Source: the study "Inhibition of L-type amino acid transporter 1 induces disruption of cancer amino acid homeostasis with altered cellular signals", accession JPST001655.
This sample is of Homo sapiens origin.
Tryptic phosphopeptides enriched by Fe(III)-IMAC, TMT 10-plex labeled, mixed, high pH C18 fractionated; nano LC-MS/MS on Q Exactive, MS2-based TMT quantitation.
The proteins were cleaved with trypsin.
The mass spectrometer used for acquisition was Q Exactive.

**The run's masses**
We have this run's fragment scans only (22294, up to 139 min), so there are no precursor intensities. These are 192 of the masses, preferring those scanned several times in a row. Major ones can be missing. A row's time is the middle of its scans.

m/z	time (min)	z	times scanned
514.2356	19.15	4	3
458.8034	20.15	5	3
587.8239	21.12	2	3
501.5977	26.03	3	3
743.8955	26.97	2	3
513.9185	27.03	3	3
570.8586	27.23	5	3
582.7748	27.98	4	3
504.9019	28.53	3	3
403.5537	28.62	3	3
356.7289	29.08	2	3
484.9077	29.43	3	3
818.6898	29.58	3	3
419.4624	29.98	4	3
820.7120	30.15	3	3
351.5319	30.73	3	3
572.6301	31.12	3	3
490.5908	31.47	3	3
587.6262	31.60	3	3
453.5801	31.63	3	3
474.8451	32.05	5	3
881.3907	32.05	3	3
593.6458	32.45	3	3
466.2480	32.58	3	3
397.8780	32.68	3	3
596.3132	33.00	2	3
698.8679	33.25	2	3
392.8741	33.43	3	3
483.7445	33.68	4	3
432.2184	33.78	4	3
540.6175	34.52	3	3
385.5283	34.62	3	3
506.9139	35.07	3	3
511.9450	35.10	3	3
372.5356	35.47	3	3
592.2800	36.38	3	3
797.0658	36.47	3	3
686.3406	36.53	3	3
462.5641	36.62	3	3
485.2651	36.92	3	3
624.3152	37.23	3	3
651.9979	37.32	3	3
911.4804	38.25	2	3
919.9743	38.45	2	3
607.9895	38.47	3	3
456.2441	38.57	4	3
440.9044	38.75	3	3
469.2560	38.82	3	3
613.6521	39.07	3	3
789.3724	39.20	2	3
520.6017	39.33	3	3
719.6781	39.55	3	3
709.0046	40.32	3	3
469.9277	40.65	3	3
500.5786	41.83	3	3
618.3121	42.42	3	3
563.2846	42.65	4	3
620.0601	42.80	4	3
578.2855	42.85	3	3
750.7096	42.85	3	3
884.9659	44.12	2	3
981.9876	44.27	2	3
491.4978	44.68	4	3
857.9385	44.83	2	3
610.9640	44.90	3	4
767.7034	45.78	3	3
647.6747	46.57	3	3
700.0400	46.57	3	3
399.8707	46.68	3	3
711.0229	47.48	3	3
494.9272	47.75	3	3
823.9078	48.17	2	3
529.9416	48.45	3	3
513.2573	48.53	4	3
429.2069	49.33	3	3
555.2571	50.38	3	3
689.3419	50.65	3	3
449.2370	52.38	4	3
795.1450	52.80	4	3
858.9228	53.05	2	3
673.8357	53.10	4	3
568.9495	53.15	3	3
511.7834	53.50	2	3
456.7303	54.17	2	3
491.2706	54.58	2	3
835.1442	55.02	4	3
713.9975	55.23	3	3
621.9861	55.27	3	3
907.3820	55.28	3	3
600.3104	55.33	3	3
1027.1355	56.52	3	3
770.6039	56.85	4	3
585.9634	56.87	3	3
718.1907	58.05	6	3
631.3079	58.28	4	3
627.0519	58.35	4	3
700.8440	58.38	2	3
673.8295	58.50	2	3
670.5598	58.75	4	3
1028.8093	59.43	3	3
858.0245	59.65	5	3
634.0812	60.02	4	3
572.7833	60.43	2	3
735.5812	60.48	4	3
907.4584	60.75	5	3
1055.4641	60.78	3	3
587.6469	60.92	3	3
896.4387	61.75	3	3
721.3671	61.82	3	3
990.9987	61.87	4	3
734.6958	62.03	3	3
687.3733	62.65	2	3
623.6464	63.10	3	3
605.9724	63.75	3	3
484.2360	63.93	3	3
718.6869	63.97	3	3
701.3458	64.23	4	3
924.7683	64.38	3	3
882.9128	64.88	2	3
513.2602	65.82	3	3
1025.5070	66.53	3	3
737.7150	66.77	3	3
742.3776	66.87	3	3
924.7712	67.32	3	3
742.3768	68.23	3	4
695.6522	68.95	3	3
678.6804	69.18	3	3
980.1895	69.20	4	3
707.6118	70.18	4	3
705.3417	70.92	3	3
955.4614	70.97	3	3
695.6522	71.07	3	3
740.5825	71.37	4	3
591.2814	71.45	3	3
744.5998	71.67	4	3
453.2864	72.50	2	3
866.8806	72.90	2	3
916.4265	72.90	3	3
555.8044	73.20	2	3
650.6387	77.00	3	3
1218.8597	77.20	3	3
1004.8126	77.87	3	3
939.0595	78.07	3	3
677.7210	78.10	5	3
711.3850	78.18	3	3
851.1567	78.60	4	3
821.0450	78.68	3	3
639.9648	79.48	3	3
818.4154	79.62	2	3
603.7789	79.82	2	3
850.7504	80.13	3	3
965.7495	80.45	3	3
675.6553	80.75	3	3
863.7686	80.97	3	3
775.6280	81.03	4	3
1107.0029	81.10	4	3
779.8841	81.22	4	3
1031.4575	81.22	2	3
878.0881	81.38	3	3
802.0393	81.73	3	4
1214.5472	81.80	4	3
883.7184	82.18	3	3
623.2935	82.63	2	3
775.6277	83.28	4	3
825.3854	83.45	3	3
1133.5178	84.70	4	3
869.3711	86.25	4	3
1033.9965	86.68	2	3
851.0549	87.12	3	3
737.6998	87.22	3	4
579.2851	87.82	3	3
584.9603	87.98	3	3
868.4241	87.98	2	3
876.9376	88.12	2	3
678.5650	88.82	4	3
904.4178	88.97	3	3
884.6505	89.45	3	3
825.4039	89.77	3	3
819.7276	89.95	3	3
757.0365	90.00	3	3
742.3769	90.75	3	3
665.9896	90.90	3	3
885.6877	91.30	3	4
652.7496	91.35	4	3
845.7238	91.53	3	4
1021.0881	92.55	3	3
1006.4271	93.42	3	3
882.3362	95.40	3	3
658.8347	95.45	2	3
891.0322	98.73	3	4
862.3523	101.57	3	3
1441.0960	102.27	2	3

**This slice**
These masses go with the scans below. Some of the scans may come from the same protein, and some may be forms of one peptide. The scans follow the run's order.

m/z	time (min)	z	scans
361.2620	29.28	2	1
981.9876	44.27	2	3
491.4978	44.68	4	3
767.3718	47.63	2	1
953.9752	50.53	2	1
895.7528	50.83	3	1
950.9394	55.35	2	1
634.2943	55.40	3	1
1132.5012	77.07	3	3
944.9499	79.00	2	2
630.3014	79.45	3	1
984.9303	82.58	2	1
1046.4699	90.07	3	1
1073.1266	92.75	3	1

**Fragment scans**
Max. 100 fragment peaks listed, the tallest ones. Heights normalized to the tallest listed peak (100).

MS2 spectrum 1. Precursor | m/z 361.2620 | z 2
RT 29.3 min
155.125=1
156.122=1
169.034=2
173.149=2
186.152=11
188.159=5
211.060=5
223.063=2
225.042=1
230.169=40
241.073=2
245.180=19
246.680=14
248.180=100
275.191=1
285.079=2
ID: unidentified

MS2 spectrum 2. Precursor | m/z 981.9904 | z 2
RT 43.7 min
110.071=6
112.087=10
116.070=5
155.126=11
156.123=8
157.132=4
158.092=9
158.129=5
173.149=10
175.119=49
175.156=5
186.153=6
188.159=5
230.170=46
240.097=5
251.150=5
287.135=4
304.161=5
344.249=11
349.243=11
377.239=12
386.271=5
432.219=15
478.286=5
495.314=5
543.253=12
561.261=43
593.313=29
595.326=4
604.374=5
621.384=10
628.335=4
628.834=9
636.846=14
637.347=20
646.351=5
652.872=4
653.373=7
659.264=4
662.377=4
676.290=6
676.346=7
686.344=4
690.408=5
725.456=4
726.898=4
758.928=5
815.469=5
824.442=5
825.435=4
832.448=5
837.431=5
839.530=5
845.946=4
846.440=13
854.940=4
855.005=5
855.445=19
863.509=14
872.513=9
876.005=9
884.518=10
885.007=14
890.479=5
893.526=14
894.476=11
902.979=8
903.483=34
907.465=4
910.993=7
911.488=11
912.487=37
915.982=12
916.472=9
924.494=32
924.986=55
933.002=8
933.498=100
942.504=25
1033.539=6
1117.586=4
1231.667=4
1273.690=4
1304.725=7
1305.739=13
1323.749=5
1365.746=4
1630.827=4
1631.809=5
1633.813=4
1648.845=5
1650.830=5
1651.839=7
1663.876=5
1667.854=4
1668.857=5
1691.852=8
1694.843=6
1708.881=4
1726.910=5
ID: (+229.16)-FTDT(+79.97)RK(+229.16)DEQER (near certain)
Source protein: Elongation factor 2 (EEF2, P13639)
What each peak is: 175.119: y1; 304.161: y2; 432.219: y3; 561.261: y4; 676.290: y5; 1033.539: y6; 595.326: y7++; 377.239: b1; 478.286: b2; 593.313: b3; 158.092: y1-NH3; 287.135: y2-NH3; 543.253: y4-H2O; 659.264: y5-NH3; 636.846: y8-H3PO4++; 676.346: b4-H3PO4; 832.448: b5-H3PO4; 1304.725: b7-H3PO4; 652.872: b7-H3PO4++; 845.946: b10-H3PO4++; 349.243: a1; 933.002: precursor-H3PO4++; 112.087: imm. R-NH3; 230.170: intact tag; 637.347: y8-H3PO4++ isotope

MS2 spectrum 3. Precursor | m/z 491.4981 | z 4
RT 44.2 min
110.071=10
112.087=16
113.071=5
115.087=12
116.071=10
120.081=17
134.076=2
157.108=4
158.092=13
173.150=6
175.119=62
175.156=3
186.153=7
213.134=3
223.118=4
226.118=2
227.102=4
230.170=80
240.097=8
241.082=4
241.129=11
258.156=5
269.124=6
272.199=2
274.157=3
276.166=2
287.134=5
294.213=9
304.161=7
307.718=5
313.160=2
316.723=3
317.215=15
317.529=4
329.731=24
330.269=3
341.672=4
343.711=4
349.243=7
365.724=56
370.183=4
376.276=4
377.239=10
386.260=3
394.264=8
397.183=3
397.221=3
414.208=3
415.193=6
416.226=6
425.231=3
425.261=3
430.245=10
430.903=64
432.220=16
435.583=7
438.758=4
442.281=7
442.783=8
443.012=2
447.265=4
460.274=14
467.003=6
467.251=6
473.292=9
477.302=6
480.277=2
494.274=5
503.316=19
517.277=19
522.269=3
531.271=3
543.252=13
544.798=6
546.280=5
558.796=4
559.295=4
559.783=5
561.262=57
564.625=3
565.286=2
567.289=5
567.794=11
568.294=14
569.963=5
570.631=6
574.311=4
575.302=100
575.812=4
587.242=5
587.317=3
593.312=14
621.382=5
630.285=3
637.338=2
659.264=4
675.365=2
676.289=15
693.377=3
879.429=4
Same neutral mass as scan 2, in a different charge state and at about the same time. A modification may sit on another residue here, which would move the fragments between the two sites. Recurring here: scan 2's b1, y1, y2, y3, y4 and y5.
ID: (+229.16)-FT(+79.97)DTRK(+229.16)DEQER (very likely); or (+229.16)-FTDT(+79.97)RK(+229.16)DEQER (long shot)
Source protein: Elongation factor 2 (EEF2, P13639)
What each peak is, taking the likeliest candidate: 175.119: y1; 304.161: y2; 432.220: y3; 561.262: y4; 676.289: y5; 517.277: y6++; 397.221: y7+++; 430.903: y8+++; 377.239: b1; 157.108: y1-H2O; 158.092: y1-NH3; 287.134: y2-NH3; 414.208: y3-H2O; 415.193: y3-NH3; 543.252: y4-H2O; 659.264: y5-NH3; 637.338: y8-NH3++; 460.274: b2-H3PO4; 575.302: b3-H3PO4; 349.243: a1; 467.003: precursor-H3PO4++++; 258.156: internal TR; 473.292: internal K(+229.16)D; 112.087: imm. R-NH3; 120.081: imm. F; 230.170: intact tag; 467.251: precursor-H3PO4++++ isotope

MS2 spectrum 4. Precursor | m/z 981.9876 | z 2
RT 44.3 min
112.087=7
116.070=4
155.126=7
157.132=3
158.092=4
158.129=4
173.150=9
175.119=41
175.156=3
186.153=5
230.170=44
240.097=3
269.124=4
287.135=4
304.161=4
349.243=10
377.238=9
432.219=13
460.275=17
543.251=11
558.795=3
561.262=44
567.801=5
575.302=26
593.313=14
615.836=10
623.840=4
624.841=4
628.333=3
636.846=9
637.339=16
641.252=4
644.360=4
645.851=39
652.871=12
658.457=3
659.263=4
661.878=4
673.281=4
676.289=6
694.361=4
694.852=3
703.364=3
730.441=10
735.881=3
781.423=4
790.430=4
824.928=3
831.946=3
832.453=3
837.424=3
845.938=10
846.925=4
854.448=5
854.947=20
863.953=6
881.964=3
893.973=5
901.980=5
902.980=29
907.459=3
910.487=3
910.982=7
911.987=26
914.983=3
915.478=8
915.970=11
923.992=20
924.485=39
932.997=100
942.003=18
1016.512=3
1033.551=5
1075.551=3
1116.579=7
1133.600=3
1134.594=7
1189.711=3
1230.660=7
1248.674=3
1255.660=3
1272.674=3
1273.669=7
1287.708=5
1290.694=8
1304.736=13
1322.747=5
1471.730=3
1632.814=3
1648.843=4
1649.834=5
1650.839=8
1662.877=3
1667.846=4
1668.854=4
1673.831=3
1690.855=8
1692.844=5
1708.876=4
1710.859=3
Same neutral mass as scan 3, at another charge and at about the same time. Shared peaks include scan 3's b1, y1, y2, y3, y4 and y5.
ID: (+229.16)-FT(+79.97)DTRK(+229.16)DEQER (near certain)
Source protein: Elongation factor 2 (EEF2, P13639)
What each peak is: 175.119: y1; 304.161: y2; 432.219: y3; 561.262: y4; 676.289: y5; 1033.551: y6; 1290.694: y8; 645.851: y8++; 703.364: y9++; 377.238: b1; 673.281: b3; 158.092: y1-NH3; 287.135: y2-NH3; 543.251: y4-H2O; 659.263: y5-NH3; 1016.512: y6-NH3; 1272.674: y8-H2O; 1273.669: y8-NH3; 636.846: y8-H2O++; 637.339: y8-NH3++; 694.361: y9-H2O++; 694.852: y9-NH3++; 460.275: b2-H3PO4; 575.302: b3-H3PO4; 832.453: b5-H3PO4; 1189.711: b6-H3PO4; 1304.736: b7-H3PO4; 652.871: b7-H3PO4++; 781.423: b9-H3PO4++; 845.938: b10-H3PO4++; 349.243: a1; 932.997: precursor-H3PO4++; 730.441: internal DTRK(+229.16); 112.087: imm. R-NH3; 230.170: intact tag

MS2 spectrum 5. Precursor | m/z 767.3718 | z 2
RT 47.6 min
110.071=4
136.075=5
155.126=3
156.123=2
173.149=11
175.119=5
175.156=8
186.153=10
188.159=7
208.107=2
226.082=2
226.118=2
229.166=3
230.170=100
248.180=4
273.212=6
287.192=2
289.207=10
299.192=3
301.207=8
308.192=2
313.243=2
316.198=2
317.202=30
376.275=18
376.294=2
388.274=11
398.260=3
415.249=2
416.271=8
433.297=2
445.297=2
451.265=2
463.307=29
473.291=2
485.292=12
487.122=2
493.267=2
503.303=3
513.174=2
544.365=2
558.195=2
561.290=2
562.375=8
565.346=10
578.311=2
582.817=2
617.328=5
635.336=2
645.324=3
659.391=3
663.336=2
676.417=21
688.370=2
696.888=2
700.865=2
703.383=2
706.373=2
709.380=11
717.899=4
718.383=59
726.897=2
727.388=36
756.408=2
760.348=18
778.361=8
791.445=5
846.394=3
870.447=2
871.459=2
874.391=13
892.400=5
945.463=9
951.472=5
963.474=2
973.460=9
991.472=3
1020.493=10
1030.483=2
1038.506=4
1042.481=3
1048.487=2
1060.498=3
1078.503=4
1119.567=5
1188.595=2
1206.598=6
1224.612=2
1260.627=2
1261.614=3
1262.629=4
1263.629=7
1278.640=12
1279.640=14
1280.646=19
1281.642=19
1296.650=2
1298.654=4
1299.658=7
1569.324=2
ID: (+229.16)-SVS(+79.97)C(+57.02)DNVSK(+229.16) (near certain)
Source protein: Integrator complex subunit 12 (INTS12, Q96CB8)
What each peak is: 376.275: y1; 463.307: y2; 562.375: y3; 676.417: y4; 791.445: y5; 951.472: y6; 317.202: b1; 416.271: b2; 445.297: y2-H2O; 544.365: y3-H2O; 659.391: y4-NH3; 1020.493: y7-H3PO4; 1119.567: y8-H3PO4; 398.260: b2-H2O; 485.292: b3-H3PO4; 645.324: b4-H3PO4; 760.348: b5-H3PO4; 874.391: b6-H3PO4; 973.460: b7-H3PO4; 1060.498: b8-H3PO4; 289.207: a1; 388.274: a2; 718.383: precursor-H3PO4++; 230.170: intact tag

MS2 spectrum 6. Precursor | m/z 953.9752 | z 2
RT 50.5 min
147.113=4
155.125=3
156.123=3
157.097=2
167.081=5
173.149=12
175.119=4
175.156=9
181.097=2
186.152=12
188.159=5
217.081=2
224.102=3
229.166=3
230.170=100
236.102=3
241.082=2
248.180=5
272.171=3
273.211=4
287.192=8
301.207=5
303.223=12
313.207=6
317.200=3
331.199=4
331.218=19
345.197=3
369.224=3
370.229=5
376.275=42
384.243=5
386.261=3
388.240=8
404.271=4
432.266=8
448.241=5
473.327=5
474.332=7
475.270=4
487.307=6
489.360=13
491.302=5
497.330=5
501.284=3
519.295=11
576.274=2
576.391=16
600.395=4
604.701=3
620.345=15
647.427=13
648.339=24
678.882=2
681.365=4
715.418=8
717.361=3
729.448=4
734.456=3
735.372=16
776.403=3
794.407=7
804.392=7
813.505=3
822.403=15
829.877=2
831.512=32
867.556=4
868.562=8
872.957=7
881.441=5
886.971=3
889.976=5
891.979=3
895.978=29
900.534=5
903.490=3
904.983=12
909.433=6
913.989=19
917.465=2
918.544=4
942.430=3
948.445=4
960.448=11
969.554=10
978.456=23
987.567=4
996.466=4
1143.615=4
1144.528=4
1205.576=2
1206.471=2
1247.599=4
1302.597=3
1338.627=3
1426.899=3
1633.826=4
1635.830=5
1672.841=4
ID: (+229.16)-TTSESSSS(+79.97)PSASLK(+229.16) (near certain)
Source protein: Integrator complex subunit 12 (INTS12, Q96CB8)
What each peak is: 376.275: y1; 489.360: y2; 576.391: y3; 647.427: y4; 734.456: y5; 831.512: y6; 331.218: b1; 432.266: b2; 519.295: b3; 648.339: b4; 735.372: b5; 822.403: b6; 909.433: b7; 813.505: y6-H2O; 900.534: y7-H3PO4; 987.567: y8-H3PO4; 501.284: b3-H2O; 717.361: b5-H2O; 804.392: b6-H2O; 978.456: b8-H3PO4; 303.223: a1; 404.271: a2; 491.302: a3; 620.345: a4; 794.407: a6; 881.441: a7; 904.983: precursor-H3PO4++; 230.170: intact tag

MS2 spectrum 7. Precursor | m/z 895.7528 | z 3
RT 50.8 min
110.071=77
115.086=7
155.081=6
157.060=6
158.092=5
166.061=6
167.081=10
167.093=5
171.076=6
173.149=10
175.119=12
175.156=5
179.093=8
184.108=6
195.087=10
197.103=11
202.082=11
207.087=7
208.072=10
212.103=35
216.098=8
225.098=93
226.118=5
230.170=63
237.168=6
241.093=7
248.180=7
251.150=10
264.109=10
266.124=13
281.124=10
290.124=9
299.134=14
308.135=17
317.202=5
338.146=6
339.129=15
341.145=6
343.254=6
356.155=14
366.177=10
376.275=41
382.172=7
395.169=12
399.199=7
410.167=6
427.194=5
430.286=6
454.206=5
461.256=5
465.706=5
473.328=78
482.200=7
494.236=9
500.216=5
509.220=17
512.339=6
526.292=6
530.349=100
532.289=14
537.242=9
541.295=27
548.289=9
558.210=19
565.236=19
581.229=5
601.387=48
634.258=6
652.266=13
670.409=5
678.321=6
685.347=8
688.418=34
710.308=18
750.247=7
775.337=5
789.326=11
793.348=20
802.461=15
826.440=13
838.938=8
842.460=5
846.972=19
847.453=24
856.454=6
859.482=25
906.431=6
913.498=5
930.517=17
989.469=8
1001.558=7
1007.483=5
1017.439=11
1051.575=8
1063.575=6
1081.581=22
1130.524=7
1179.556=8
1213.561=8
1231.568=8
ID: unassigned

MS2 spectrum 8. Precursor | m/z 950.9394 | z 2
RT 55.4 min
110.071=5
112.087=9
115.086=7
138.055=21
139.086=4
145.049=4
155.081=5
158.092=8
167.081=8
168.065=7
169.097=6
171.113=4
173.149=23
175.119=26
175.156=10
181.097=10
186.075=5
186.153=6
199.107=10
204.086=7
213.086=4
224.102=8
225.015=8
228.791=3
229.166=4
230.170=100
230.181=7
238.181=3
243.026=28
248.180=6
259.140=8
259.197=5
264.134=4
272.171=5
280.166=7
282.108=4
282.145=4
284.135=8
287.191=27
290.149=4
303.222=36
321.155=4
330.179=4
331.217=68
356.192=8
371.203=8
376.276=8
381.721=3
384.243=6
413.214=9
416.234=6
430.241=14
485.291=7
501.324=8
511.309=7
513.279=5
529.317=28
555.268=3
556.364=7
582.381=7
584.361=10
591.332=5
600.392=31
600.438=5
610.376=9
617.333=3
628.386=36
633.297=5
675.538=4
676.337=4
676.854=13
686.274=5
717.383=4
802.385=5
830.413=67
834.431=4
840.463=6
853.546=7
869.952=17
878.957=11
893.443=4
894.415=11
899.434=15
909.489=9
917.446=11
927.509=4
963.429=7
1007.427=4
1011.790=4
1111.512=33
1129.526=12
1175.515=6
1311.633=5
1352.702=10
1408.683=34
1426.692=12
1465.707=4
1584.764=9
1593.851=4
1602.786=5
ID: (+229.16)-TPTVPDS(+79.97)PGYM(+15.99)GPTR (near certain)
Source protein: Protein MTSS 2 (MTSS2, Q765P7)
What each peak is: 175.119: y1; 430.241: y4; 894.415: y8; 331.217: b1; 529.317: b3; 628.386: b4; 840.463: b6; 158.092: y1-NH3; 259.140: y2-NH3; 356.192: y3-NH3; 413.214: y4-NH3; 513.279: y5-CH4SO; 676.337: y6-CH4SO; 830.413: y8-CH4SO; 963.429: y9-H3PO4; 1175.515: y11-H3PO4; 511.309: b3-H2O; 610.376: b4-H2O; 909.489: b7-H3PO4; 303.222: a1; 501.324: a3; 600.392: a4; 112.087: imm. R-NH3; 230.170: intact tag

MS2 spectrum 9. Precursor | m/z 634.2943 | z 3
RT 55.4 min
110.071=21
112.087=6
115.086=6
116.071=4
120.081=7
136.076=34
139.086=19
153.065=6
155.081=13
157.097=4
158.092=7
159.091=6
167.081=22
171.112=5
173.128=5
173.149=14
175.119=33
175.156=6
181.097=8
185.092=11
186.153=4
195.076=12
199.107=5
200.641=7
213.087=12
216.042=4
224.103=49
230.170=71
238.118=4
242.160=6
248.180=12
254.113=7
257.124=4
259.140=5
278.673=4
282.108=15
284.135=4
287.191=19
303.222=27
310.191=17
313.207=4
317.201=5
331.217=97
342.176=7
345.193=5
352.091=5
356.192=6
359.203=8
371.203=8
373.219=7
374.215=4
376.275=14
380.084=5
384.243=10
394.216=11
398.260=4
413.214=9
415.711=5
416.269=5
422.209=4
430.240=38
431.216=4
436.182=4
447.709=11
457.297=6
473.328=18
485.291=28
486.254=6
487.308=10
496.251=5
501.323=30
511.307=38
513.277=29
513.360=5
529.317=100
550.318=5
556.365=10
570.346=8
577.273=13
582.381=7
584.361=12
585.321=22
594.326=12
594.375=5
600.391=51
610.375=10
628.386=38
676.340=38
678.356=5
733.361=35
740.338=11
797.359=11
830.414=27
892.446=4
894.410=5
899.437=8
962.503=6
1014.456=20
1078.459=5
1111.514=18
The same neutral mass as scan 8, at another charge and at about the same time. The peaks in common include that scan's b1, b3, b4, y1, y4 and y8.
ID: (+229.16)-TPTVPDS(+79.97)PGYM(+15.99)GPTR (near certain)
Source protein: Protein MTSS 2 (MTSS2, Q765P7)
What each peak is: 175.119: y1; 373.219: y3; 430.240: y4; 577.273: y5; 740.338: y6; 797.359: y7; 894.410: y8; 447.709: y8++; 331.217: b1; 529.317: b3; 628.386: b4; 158.092: y1-NH3; 259.140: y2-NH3; 356.192: y3-NH3; 413.214: y4-NH3; 513.277: y5-CH4SO; 676.340: y6-CH4SO; 733.361: y7-CH4SO; 830.414: y8-CH4SO; 415.711: y8-CH4SO++; 1078.459: y10-H3PO4; 511.307: b3-H2O; 610.375: b4-H2O; 303.222: a1; 501.323: a3; 600.391: a4; 380.084: internal PDS(+79.97); 112.087: imm. R-NH3; 136.076: imm. Y; 230.170: intact tag

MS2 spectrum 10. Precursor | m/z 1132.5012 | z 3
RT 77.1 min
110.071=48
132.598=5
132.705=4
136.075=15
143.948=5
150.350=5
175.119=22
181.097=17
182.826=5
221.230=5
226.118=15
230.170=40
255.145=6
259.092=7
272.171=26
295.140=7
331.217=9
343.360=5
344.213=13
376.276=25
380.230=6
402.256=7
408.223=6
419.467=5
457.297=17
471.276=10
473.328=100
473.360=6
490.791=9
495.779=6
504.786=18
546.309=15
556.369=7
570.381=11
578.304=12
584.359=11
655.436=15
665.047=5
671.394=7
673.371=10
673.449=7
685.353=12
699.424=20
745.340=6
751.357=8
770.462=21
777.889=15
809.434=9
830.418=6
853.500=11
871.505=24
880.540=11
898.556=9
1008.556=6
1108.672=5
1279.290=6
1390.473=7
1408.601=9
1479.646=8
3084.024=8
ID: (+229.16)-NIIEATHM(+15.99)YDNAAEAC(+57.02)STTEEVFNS(+79.97)PR (very likely); or (+229.16)-NIIEATHM(+15.99)YDNAAEAC(+57.02)S(+79.97)TTEEVFNSPR (long shot); or (+229.16)-NIIEATHM(+15.99)YDNAAEAC(+57.02)ST(+79.97)TEEVFNSPR (long shot)
Source protein: Rho GTPase-activating protein 35 (ARHGAP35, Q9NRY4)
What each peak is, taking the likeliest candidate: 175.119: y1; 272.171: y2; 344.213: b1; 457.297: b2; 570.381: b3; 699.424: b4; 770.462: b5; 871.505: b6; 504.786: b7++; 578.304: b8++; 255.145: y2-NH3; 830.418: y7-H3PO4; 1479.646: y13-H3PO4; 853.500: b6-H2O; 495.779: b7-H2O++; 110.071: imm. H; 136.075: imm. Y; 230.170: intact tag

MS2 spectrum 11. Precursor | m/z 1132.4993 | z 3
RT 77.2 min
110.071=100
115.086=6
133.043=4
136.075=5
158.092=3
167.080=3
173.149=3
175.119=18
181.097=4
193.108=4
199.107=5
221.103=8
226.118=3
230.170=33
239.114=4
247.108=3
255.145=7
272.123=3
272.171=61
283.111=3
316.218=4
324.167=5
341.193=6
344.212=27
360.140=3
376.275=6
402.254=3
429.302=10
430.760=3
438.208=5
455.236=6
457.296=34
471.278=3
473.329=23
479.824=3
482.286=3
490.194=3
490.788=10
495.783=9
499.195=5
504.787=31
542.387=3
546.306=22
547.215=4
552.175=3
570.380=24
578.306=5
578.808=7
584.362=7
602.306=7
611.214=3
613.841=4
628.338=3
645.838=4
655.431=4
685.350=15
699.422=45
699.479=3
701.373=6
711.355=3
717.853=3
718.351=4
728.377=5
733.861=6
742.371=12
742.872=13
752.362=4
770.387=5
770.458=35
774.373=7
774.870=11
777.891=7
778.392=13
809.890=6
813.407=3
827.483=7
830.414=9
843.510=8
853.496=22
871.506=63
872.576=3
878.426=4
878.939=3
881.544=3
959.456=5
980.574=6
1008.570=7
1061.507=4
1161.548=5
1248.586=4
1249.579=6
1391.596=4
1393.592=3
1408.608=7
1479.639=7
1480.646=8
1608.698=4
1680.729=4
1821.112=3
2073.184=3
The same precursor as scan 10 and at about the same time. Recurring here: scan 10's b3, b4, b5, b6, b7++, b8++, y1 and y2.
ID: (+229.16)-NIIEATHM(+15.99)YDNAAEAC(+57.02)STTEEVFNS(+79.97)PR (near certain)
Source protein: Rho GTPase-activating protein 35 (ARHGAP35, Q9NRY4)
What each peak is: 175.119: y1; 272.171: y2; 344.212: b1; 457.296: b2; 570.380: b3; 699.422: b4; 770.458: b5; 871.506: b6; 1008.570: b7; 504.787: b7++; 578.306: b8++; 774.373: b11++; 809.890: b12++; 158.092: y1-NH3; 255.145: y2-NH3; 341.193: y3-H3PO4; 455.236: y4-H3PO4; 602.306: y5-H3PO4; 701.373: y6-H3PO4; 830.414: y7-H3PO4; 959.456: y8-H3PO4; 1161.548: y10-H3PO4; 1248.586: y11-H3PO4; 1408.608: y12-H3PO4; 1479.639: y13-H3PO4; 1608.698: y14-H3PO4; 853.496: b6-H2O; 495.783: b7-H2O++; 316.218: a1; 429.302: a2; 542.387: a3; 843.510: a6; 980.574: a7; 221.103: internal TH-H2O; 239.114: internal TH; 272.123: internal AAE; 360.140: internal TEE; 110.071: imm. H; 133.043: imm. C(cam); 136.075: imm. Y; 230.170: intact tag; 774.870: b11++ isotope; 1480.646: y13-H3PO4 isotope

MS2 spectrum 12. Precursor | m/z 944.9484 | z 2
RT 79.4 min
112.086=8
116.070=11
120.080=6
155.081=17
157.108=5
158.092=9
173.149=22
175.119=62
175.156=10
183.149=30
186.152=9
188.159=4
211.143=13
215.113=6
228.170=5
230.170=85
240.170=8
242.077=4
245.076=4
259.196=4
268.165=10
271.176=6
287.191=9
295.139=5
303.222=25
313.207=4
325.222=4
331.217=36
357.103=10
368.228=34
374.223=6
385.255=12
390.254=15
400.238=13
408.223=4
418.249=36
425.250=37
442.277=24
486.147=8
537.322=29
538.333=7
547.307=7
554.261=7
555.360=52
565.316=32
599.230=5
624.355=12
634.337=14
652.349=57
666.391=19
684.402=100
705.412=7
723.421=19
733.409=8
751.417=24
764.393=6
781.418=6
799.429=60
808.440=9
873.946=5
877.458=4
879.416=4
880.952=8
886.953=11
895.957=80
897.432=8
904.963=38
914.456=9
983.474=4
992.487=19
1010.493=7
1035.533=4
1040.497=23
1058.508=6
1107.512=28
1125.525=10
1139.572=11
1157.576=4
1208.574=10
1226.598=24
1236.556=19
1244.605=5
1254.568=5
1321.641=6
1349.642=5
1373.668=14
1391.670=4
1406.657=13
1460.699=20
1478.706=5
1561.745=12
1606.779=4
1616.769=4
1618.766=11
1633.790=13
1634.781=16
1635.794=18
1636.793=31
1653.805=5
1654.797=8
ID: (+229.16)-TSFSVGS(+79.97)DDELGPIR (near certain)
Source protein: Rho GTPase-activating protein 35 (ARHGAP35, Q9NRY4)
What each peak is: 175.119: y1; 385.255: y3; 442.277: y4; 555.360: y5; 684.402: y6; 799.429: y7; 914.456: y8; 331.217: b1; 418.249: b2; 565.316: b3; 652.349: b4; 751.417: b5; 808.440: b6; 157.108: y1-H2O; 158.092: y1-NH3; 271.176: y2-NH3; 368.228: y3-NH3; 425.250: y4-NH3; 538.333: y5-NH3; 666.391: y6-H2O; 781.418: y7-H2O; 897.432: y8-NH3; 983.474: y9-H3PO4; 1040.497: y10-H3PO4; 1139.572: y11-H3PO4; 1226.598: y12-H3PO4; 1373.668: y13-H3PO4; 1460.699: y14-H3PO4; 400.238: b2-H2O; 547.307: b3-H2O; 634.337: b4-H2O; 733.409: b5-H2O; 877.458: b7-H3PO4; 992.487: b8-H3PO4; 1107.512: b9-H3PO4; 1236.556: b10-H3PO4; 1349.642: b11-H3PO4; 1406.657: b12-H3PO4; 303.222: a1; 390.254: a2; 537.322: a3; 624.355: a4; 723.421: a5; 895.957: precursor-H3PO4++; 155.081: internal GP; 183.149: internal PI-CO; 211.143: internal PI; 245.076: internal DE; 268.165: internal LGP; 112.086: imm. R-NH3; 120.080: imm. F; 230.170: intact tag

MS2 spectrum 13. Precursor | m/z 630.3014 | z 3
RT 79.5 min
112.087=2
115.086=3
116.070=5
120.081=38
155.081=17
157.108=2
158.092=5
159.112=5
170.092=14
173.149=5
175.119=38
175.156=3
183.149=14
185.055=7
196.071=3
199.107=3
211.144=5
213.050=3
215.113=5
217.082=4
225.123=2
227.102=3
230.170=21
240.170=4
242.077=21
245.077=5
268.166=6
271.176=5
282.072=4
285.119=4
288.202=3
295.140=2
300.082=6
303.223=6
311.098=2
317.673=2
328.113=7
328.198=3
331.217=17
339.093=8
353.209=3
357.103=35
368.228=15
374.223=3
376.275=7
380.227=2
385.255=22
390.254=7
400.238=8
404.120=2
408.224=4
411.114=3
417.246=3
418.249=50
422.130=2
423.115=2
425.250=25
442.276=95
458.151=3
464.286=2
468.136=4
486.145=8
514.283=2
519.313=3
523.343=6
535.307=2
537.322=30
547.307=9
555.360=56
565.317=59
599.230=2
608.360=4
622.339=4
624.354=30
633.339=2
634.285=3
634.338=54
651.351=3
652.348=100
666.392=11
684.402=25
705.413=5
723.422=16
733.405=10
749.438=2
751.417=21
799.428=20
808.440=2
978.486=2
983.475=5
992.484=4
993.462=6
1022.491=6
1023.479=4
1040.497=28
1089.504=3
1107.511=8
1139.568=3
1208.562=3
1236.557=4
The same neutral mass as scan 12, in a different charge state and at about the same time. Shared peaks include scan 12's b5, b6, y1, y3, y4, y5, y6 and y7.
ID: (+229.16)-TSFSVGS(+79.97)DDELGPIR (near certain)
Source protein: Rho GTPase-activating protein 35 (ARHGAP35, Q9NRY4)
What each peak is: 175.119: y1; 288.202: y2; 385.255: y3; 442.276: y4; 555.360: y5; 684.402: y6; 799.428: y7; 331.217: b1; 418.249: b2; 565.317: b3; 652.348: b4; 751.417: b5; 808.440: b6; 157.108: y1-H2O; 158.092: y1-NH3; 271.176: y2-NH3; 368.228: y3-NH3; 425.250: y4-NH3; 666.392: y6-H2O; 983.475: y9-H3PO4; 1040.497: y10-H3PO4; 1139.568: y11-H3PO4; 400.238: b2-H2O; 547.307: b3-H2O; 634.338: b4-H2O; 733.405: b5-H2O; 992.484: b8-H3PO4; 1107.511: b9-H3PO4; 1236.557: b10-H3PO4; 303.223: a1; 390.254: a2; 537.322: a3; 624.354: a4; 723.422: a5; 155.081: internal GP; 183.149: internal PI-CO; 211.144: internal PI; 217.082: internal DE-CO; 245.077: internal DE; 268.166: internal LGP; 112.087: imm. R-NH3; 120.081: imm. F; 230.170: intact tag

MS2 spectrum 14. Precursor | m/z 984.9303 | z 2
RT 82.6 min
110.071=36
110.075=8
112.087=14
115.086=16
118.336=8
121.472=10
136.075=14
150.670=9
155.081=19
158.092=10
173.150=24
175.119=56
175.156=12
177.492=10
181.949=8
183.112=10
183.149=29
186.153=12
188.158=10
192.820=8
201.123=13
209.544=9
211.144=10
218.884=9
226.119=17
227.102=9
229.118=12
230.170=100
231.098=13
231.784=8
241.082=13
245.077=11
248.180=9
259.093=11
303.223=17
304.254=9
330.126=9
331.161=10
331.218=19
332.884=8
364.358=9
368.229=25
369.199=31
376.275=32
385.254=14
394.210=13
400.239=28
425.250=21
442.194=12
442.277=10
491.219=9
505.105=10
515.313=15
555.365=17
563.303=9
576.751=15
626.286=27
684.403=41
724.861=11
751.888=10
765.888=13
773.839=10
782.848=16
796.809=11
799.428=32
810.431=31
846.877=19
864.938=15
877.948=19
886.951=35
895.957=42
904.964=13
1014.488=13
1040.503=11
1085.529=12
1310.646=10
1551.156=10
ID: (+229.16)-TS(+79.97)FSVGS(+79.97)DDELGPIR (toss-up); or (+229.16)-TS(+79.97)FS(+79.97)VGSDDELGPIR (long shot); or (+229.16)-TSFS(+79.97)VGS(+79.97)DDELGPIR (long shot)
Source protein: Rho GTPase-activating protein 35 (ARHGAP35, Q9NRY4)
What each peak is, taking the likeliest candidate: 175.119: y1; 385.254: y3; 442.277: y4; 555.365: y5; 684.403: y6; 799.428: y7; 331.218: b1; 158.092: y1-NH3; 368.229: y3-NH3; 425.250: y4-NH3; 1040.503: y10-H3PO4; 400.239: b2-H3PO4; 303.223: a1; 112.087: imm. R-NH3; 230.170: intact tag

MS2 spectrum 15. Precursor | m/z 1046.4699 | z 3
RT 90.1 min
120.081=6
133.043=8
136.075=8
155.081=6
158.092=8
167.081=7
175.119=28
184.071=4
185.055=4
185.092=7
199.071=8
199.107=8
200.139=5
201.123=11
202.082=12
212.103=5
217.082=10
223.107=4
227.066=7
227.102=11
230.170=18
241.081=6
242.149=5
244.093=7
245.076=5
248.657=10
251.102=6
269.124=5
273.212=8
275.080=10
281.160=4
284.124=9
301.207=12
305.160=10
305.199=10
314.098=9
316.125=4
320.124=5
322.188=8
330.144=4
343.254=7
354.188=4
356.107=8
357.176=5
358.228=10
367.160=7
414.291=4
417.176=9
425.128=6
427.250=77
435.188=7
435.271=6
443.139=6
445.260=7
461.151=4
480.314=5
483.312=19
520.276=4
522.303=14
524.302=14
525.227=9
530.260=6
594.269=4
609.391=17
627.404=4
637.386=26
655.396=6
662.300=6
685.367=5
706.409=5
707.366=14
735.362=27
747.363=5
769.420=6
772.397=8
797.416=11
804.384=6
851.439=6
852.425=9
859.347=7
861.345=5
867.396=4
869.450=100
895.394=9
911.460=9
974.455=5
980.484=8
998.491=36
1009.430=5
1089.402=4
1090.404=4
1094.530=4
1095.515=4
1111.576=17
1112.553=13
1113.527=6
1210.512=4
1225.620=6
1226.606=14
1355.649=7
ID: (+229.16)-AGS(+79.97)PLC(+57.02)NSNLQDSEEDIEPSYSLFR (near certain)
Source protein: Rho GTPase-activating protein 35 (ARHGAP35, Q9NRY4)
What each peak is: 175.119: y1; 322.188: y2; 435.271: y3; 522.303: y4; 685.367: y5; 772.397: y6; 869.450: y7; 998.491: y8; 1111.576: y9; 1226.606: y10; 1355.649: y11; 301.207: b1; 358.228: b2; 525.227: b3; 735.362: b5; 895.394: b6; 1009.430: b7; 1210.512: b9; 158.092: y1-NH3; 305.160: y2-NH3; 851.439: y7-H2O; 852.425: y7-NH3; 980.484: y8-H2O; 427.250: b3-H3PO4; 524.302: b4-H3PO4; 637.386: b5-H3PO4; 797.416: b6-H3PO4; 911.460: b7-H3PO4; 1225.620: b10-H3PO4; 273.212: a1; 707.366: a5; 867.396: a6; 167.081: internal PS-H2O; 184.071: internal NS-H2O; 185.092: internal PS; 199.071: internal SE-H2O; 199.107: internal EP-CO; 201.123: internal SL; 202.082: internal NS; 217.082: internal SE; 223.107: internal SY-CO; 227.066: internal ED-H2O; 227.102: internal EP; 242.149: internal LQ; 244.093: internal QD; 245.076: internal ED; 251.102: internal SY; 275.080: internal C(+57.02)N; 316.125: internal NSN; 357.176: internal LQD; 435.188: internal PSYS; 461.151: internal DSEE; 120.081: imm. F; 133.043: imm. C(cam); 136.075: imm. Y; 230.170: intact tag

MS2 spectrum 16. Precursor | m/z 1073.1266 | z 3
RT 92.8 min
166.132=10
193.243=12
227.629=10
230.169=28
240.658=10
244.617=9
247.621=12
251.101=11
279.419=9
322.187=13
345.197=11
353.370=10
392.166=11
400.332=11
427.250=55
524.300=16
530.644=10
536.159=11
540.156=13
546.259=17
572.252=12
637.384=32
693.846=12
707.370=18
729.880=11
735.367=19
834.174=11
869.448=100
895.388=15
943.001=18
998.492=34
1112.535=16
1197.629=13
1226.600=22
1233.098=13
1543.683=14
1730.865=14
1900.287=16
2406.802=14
Against scan 15, the neutral mass is about 79.97 Da heavier. Recurring here: scan 15's b5, b6, y2, y7, y8 and y10.
ID: (+229.16)-AGS(+79.97)PLC(+57.02)NSNLQDS(+79.97)EEDIEPSYSLFR (likely); or (+229.16)-AGS(+79.97)PLC(+57.02)NS(+79.97)NLQDSEEDIEPSYSLFR (long shot)
Source protein: Rho GTPase-activating protein 35 (ARHGAP35, Q9NRY4)
What each peak is, taking the likeliest candidate: 322.187: y2; 869.448: y7; 998.492: y8; 1226.600: y10; 735.367: b5; 895.388: b6; 427.250: b3-H3PO4; 524.300: b4-H3PO4; 637.384: b5-H3PO4; 1112.535: b9-H3PO4; 707.370: a5; 251.101: internal SY; 572.252: internal PLC(+57.02)NS; 230.169: intact tag

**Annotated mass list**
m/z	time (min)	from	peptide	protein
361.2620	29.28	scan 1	unlabelled	-
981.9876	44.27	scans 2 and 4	(+229.16)-FTDT(+79.97)RK(+229.16)DEQER	EEF2
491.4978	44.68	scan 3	(+229.16)-FT(+79.97)DTRK(+229.16)DEQER (site uncertain)	EEF2
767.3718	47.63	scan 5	(+229.16)-SVS(+79.97)C(+57.02)DNVSK(+229.16)	INTS12
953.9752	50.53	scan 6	(+229.16)-TTSESSSS(+79.97)PSASLK(+229.16)	INTS12
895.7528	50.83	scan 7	unlabelled	-
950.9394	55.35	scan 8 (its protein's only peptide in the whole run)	(+229.16)-TPTVPDS(+79.97)PGYM(+15.99)GPTR	MTSS2 (rests on one peptide)
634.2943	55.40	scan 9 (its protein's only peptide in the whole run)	(+229.16)-TPTVPDS(+79.97)PGYM(+15.99)GPTR	MTSS2 (rests on one peptide)
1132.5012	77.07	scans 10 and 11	(+229.16)-NIIEATHM(+15.99)YDNAAEAC(+57.02)STTEEVFNS(+79.97)PR	ARHGAP35
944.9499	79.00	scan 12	(+229.16)-TSFSVGS(+79.97)DDELGPIR	ARHGAP35
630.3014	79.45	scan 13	(+229.16)-TSFSVGS(+79.97)DDELGPIR	ARHGAP35
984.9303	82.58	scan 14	(+229.16)-TS(+79.97)FSVGS(+79.97)DDELGPIR (site uncertain)	ARHGAP35
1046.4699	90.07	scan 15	(+229.16)-AGS(+79.97)PLC(+57.02)NSNLQDSEEDIEPSYSLFR	ARHGAP35
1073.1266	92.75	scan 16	(+229.16)-AGS(+79.97)PLC(+57.02)NSNLQDS(+79.97)EEDIEPSYSLFR (site uncertain)	ARHGAP35

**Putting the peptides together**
- Scans 5 and 6: 2 peptides of Integrator complex subunit 12 (INTS12, Q96CB8). These scans cover residues 376-384 and 420-433 of its 462 residues.
- Scans 10, 11, 12, 13, 14, 15 and 16: 3 peptides of Rho GTPase-activating protein 35 (ARHGAP35, Q9NRY4). These scans cover residues 946-997 and 1173-1187 of its 1499 residues.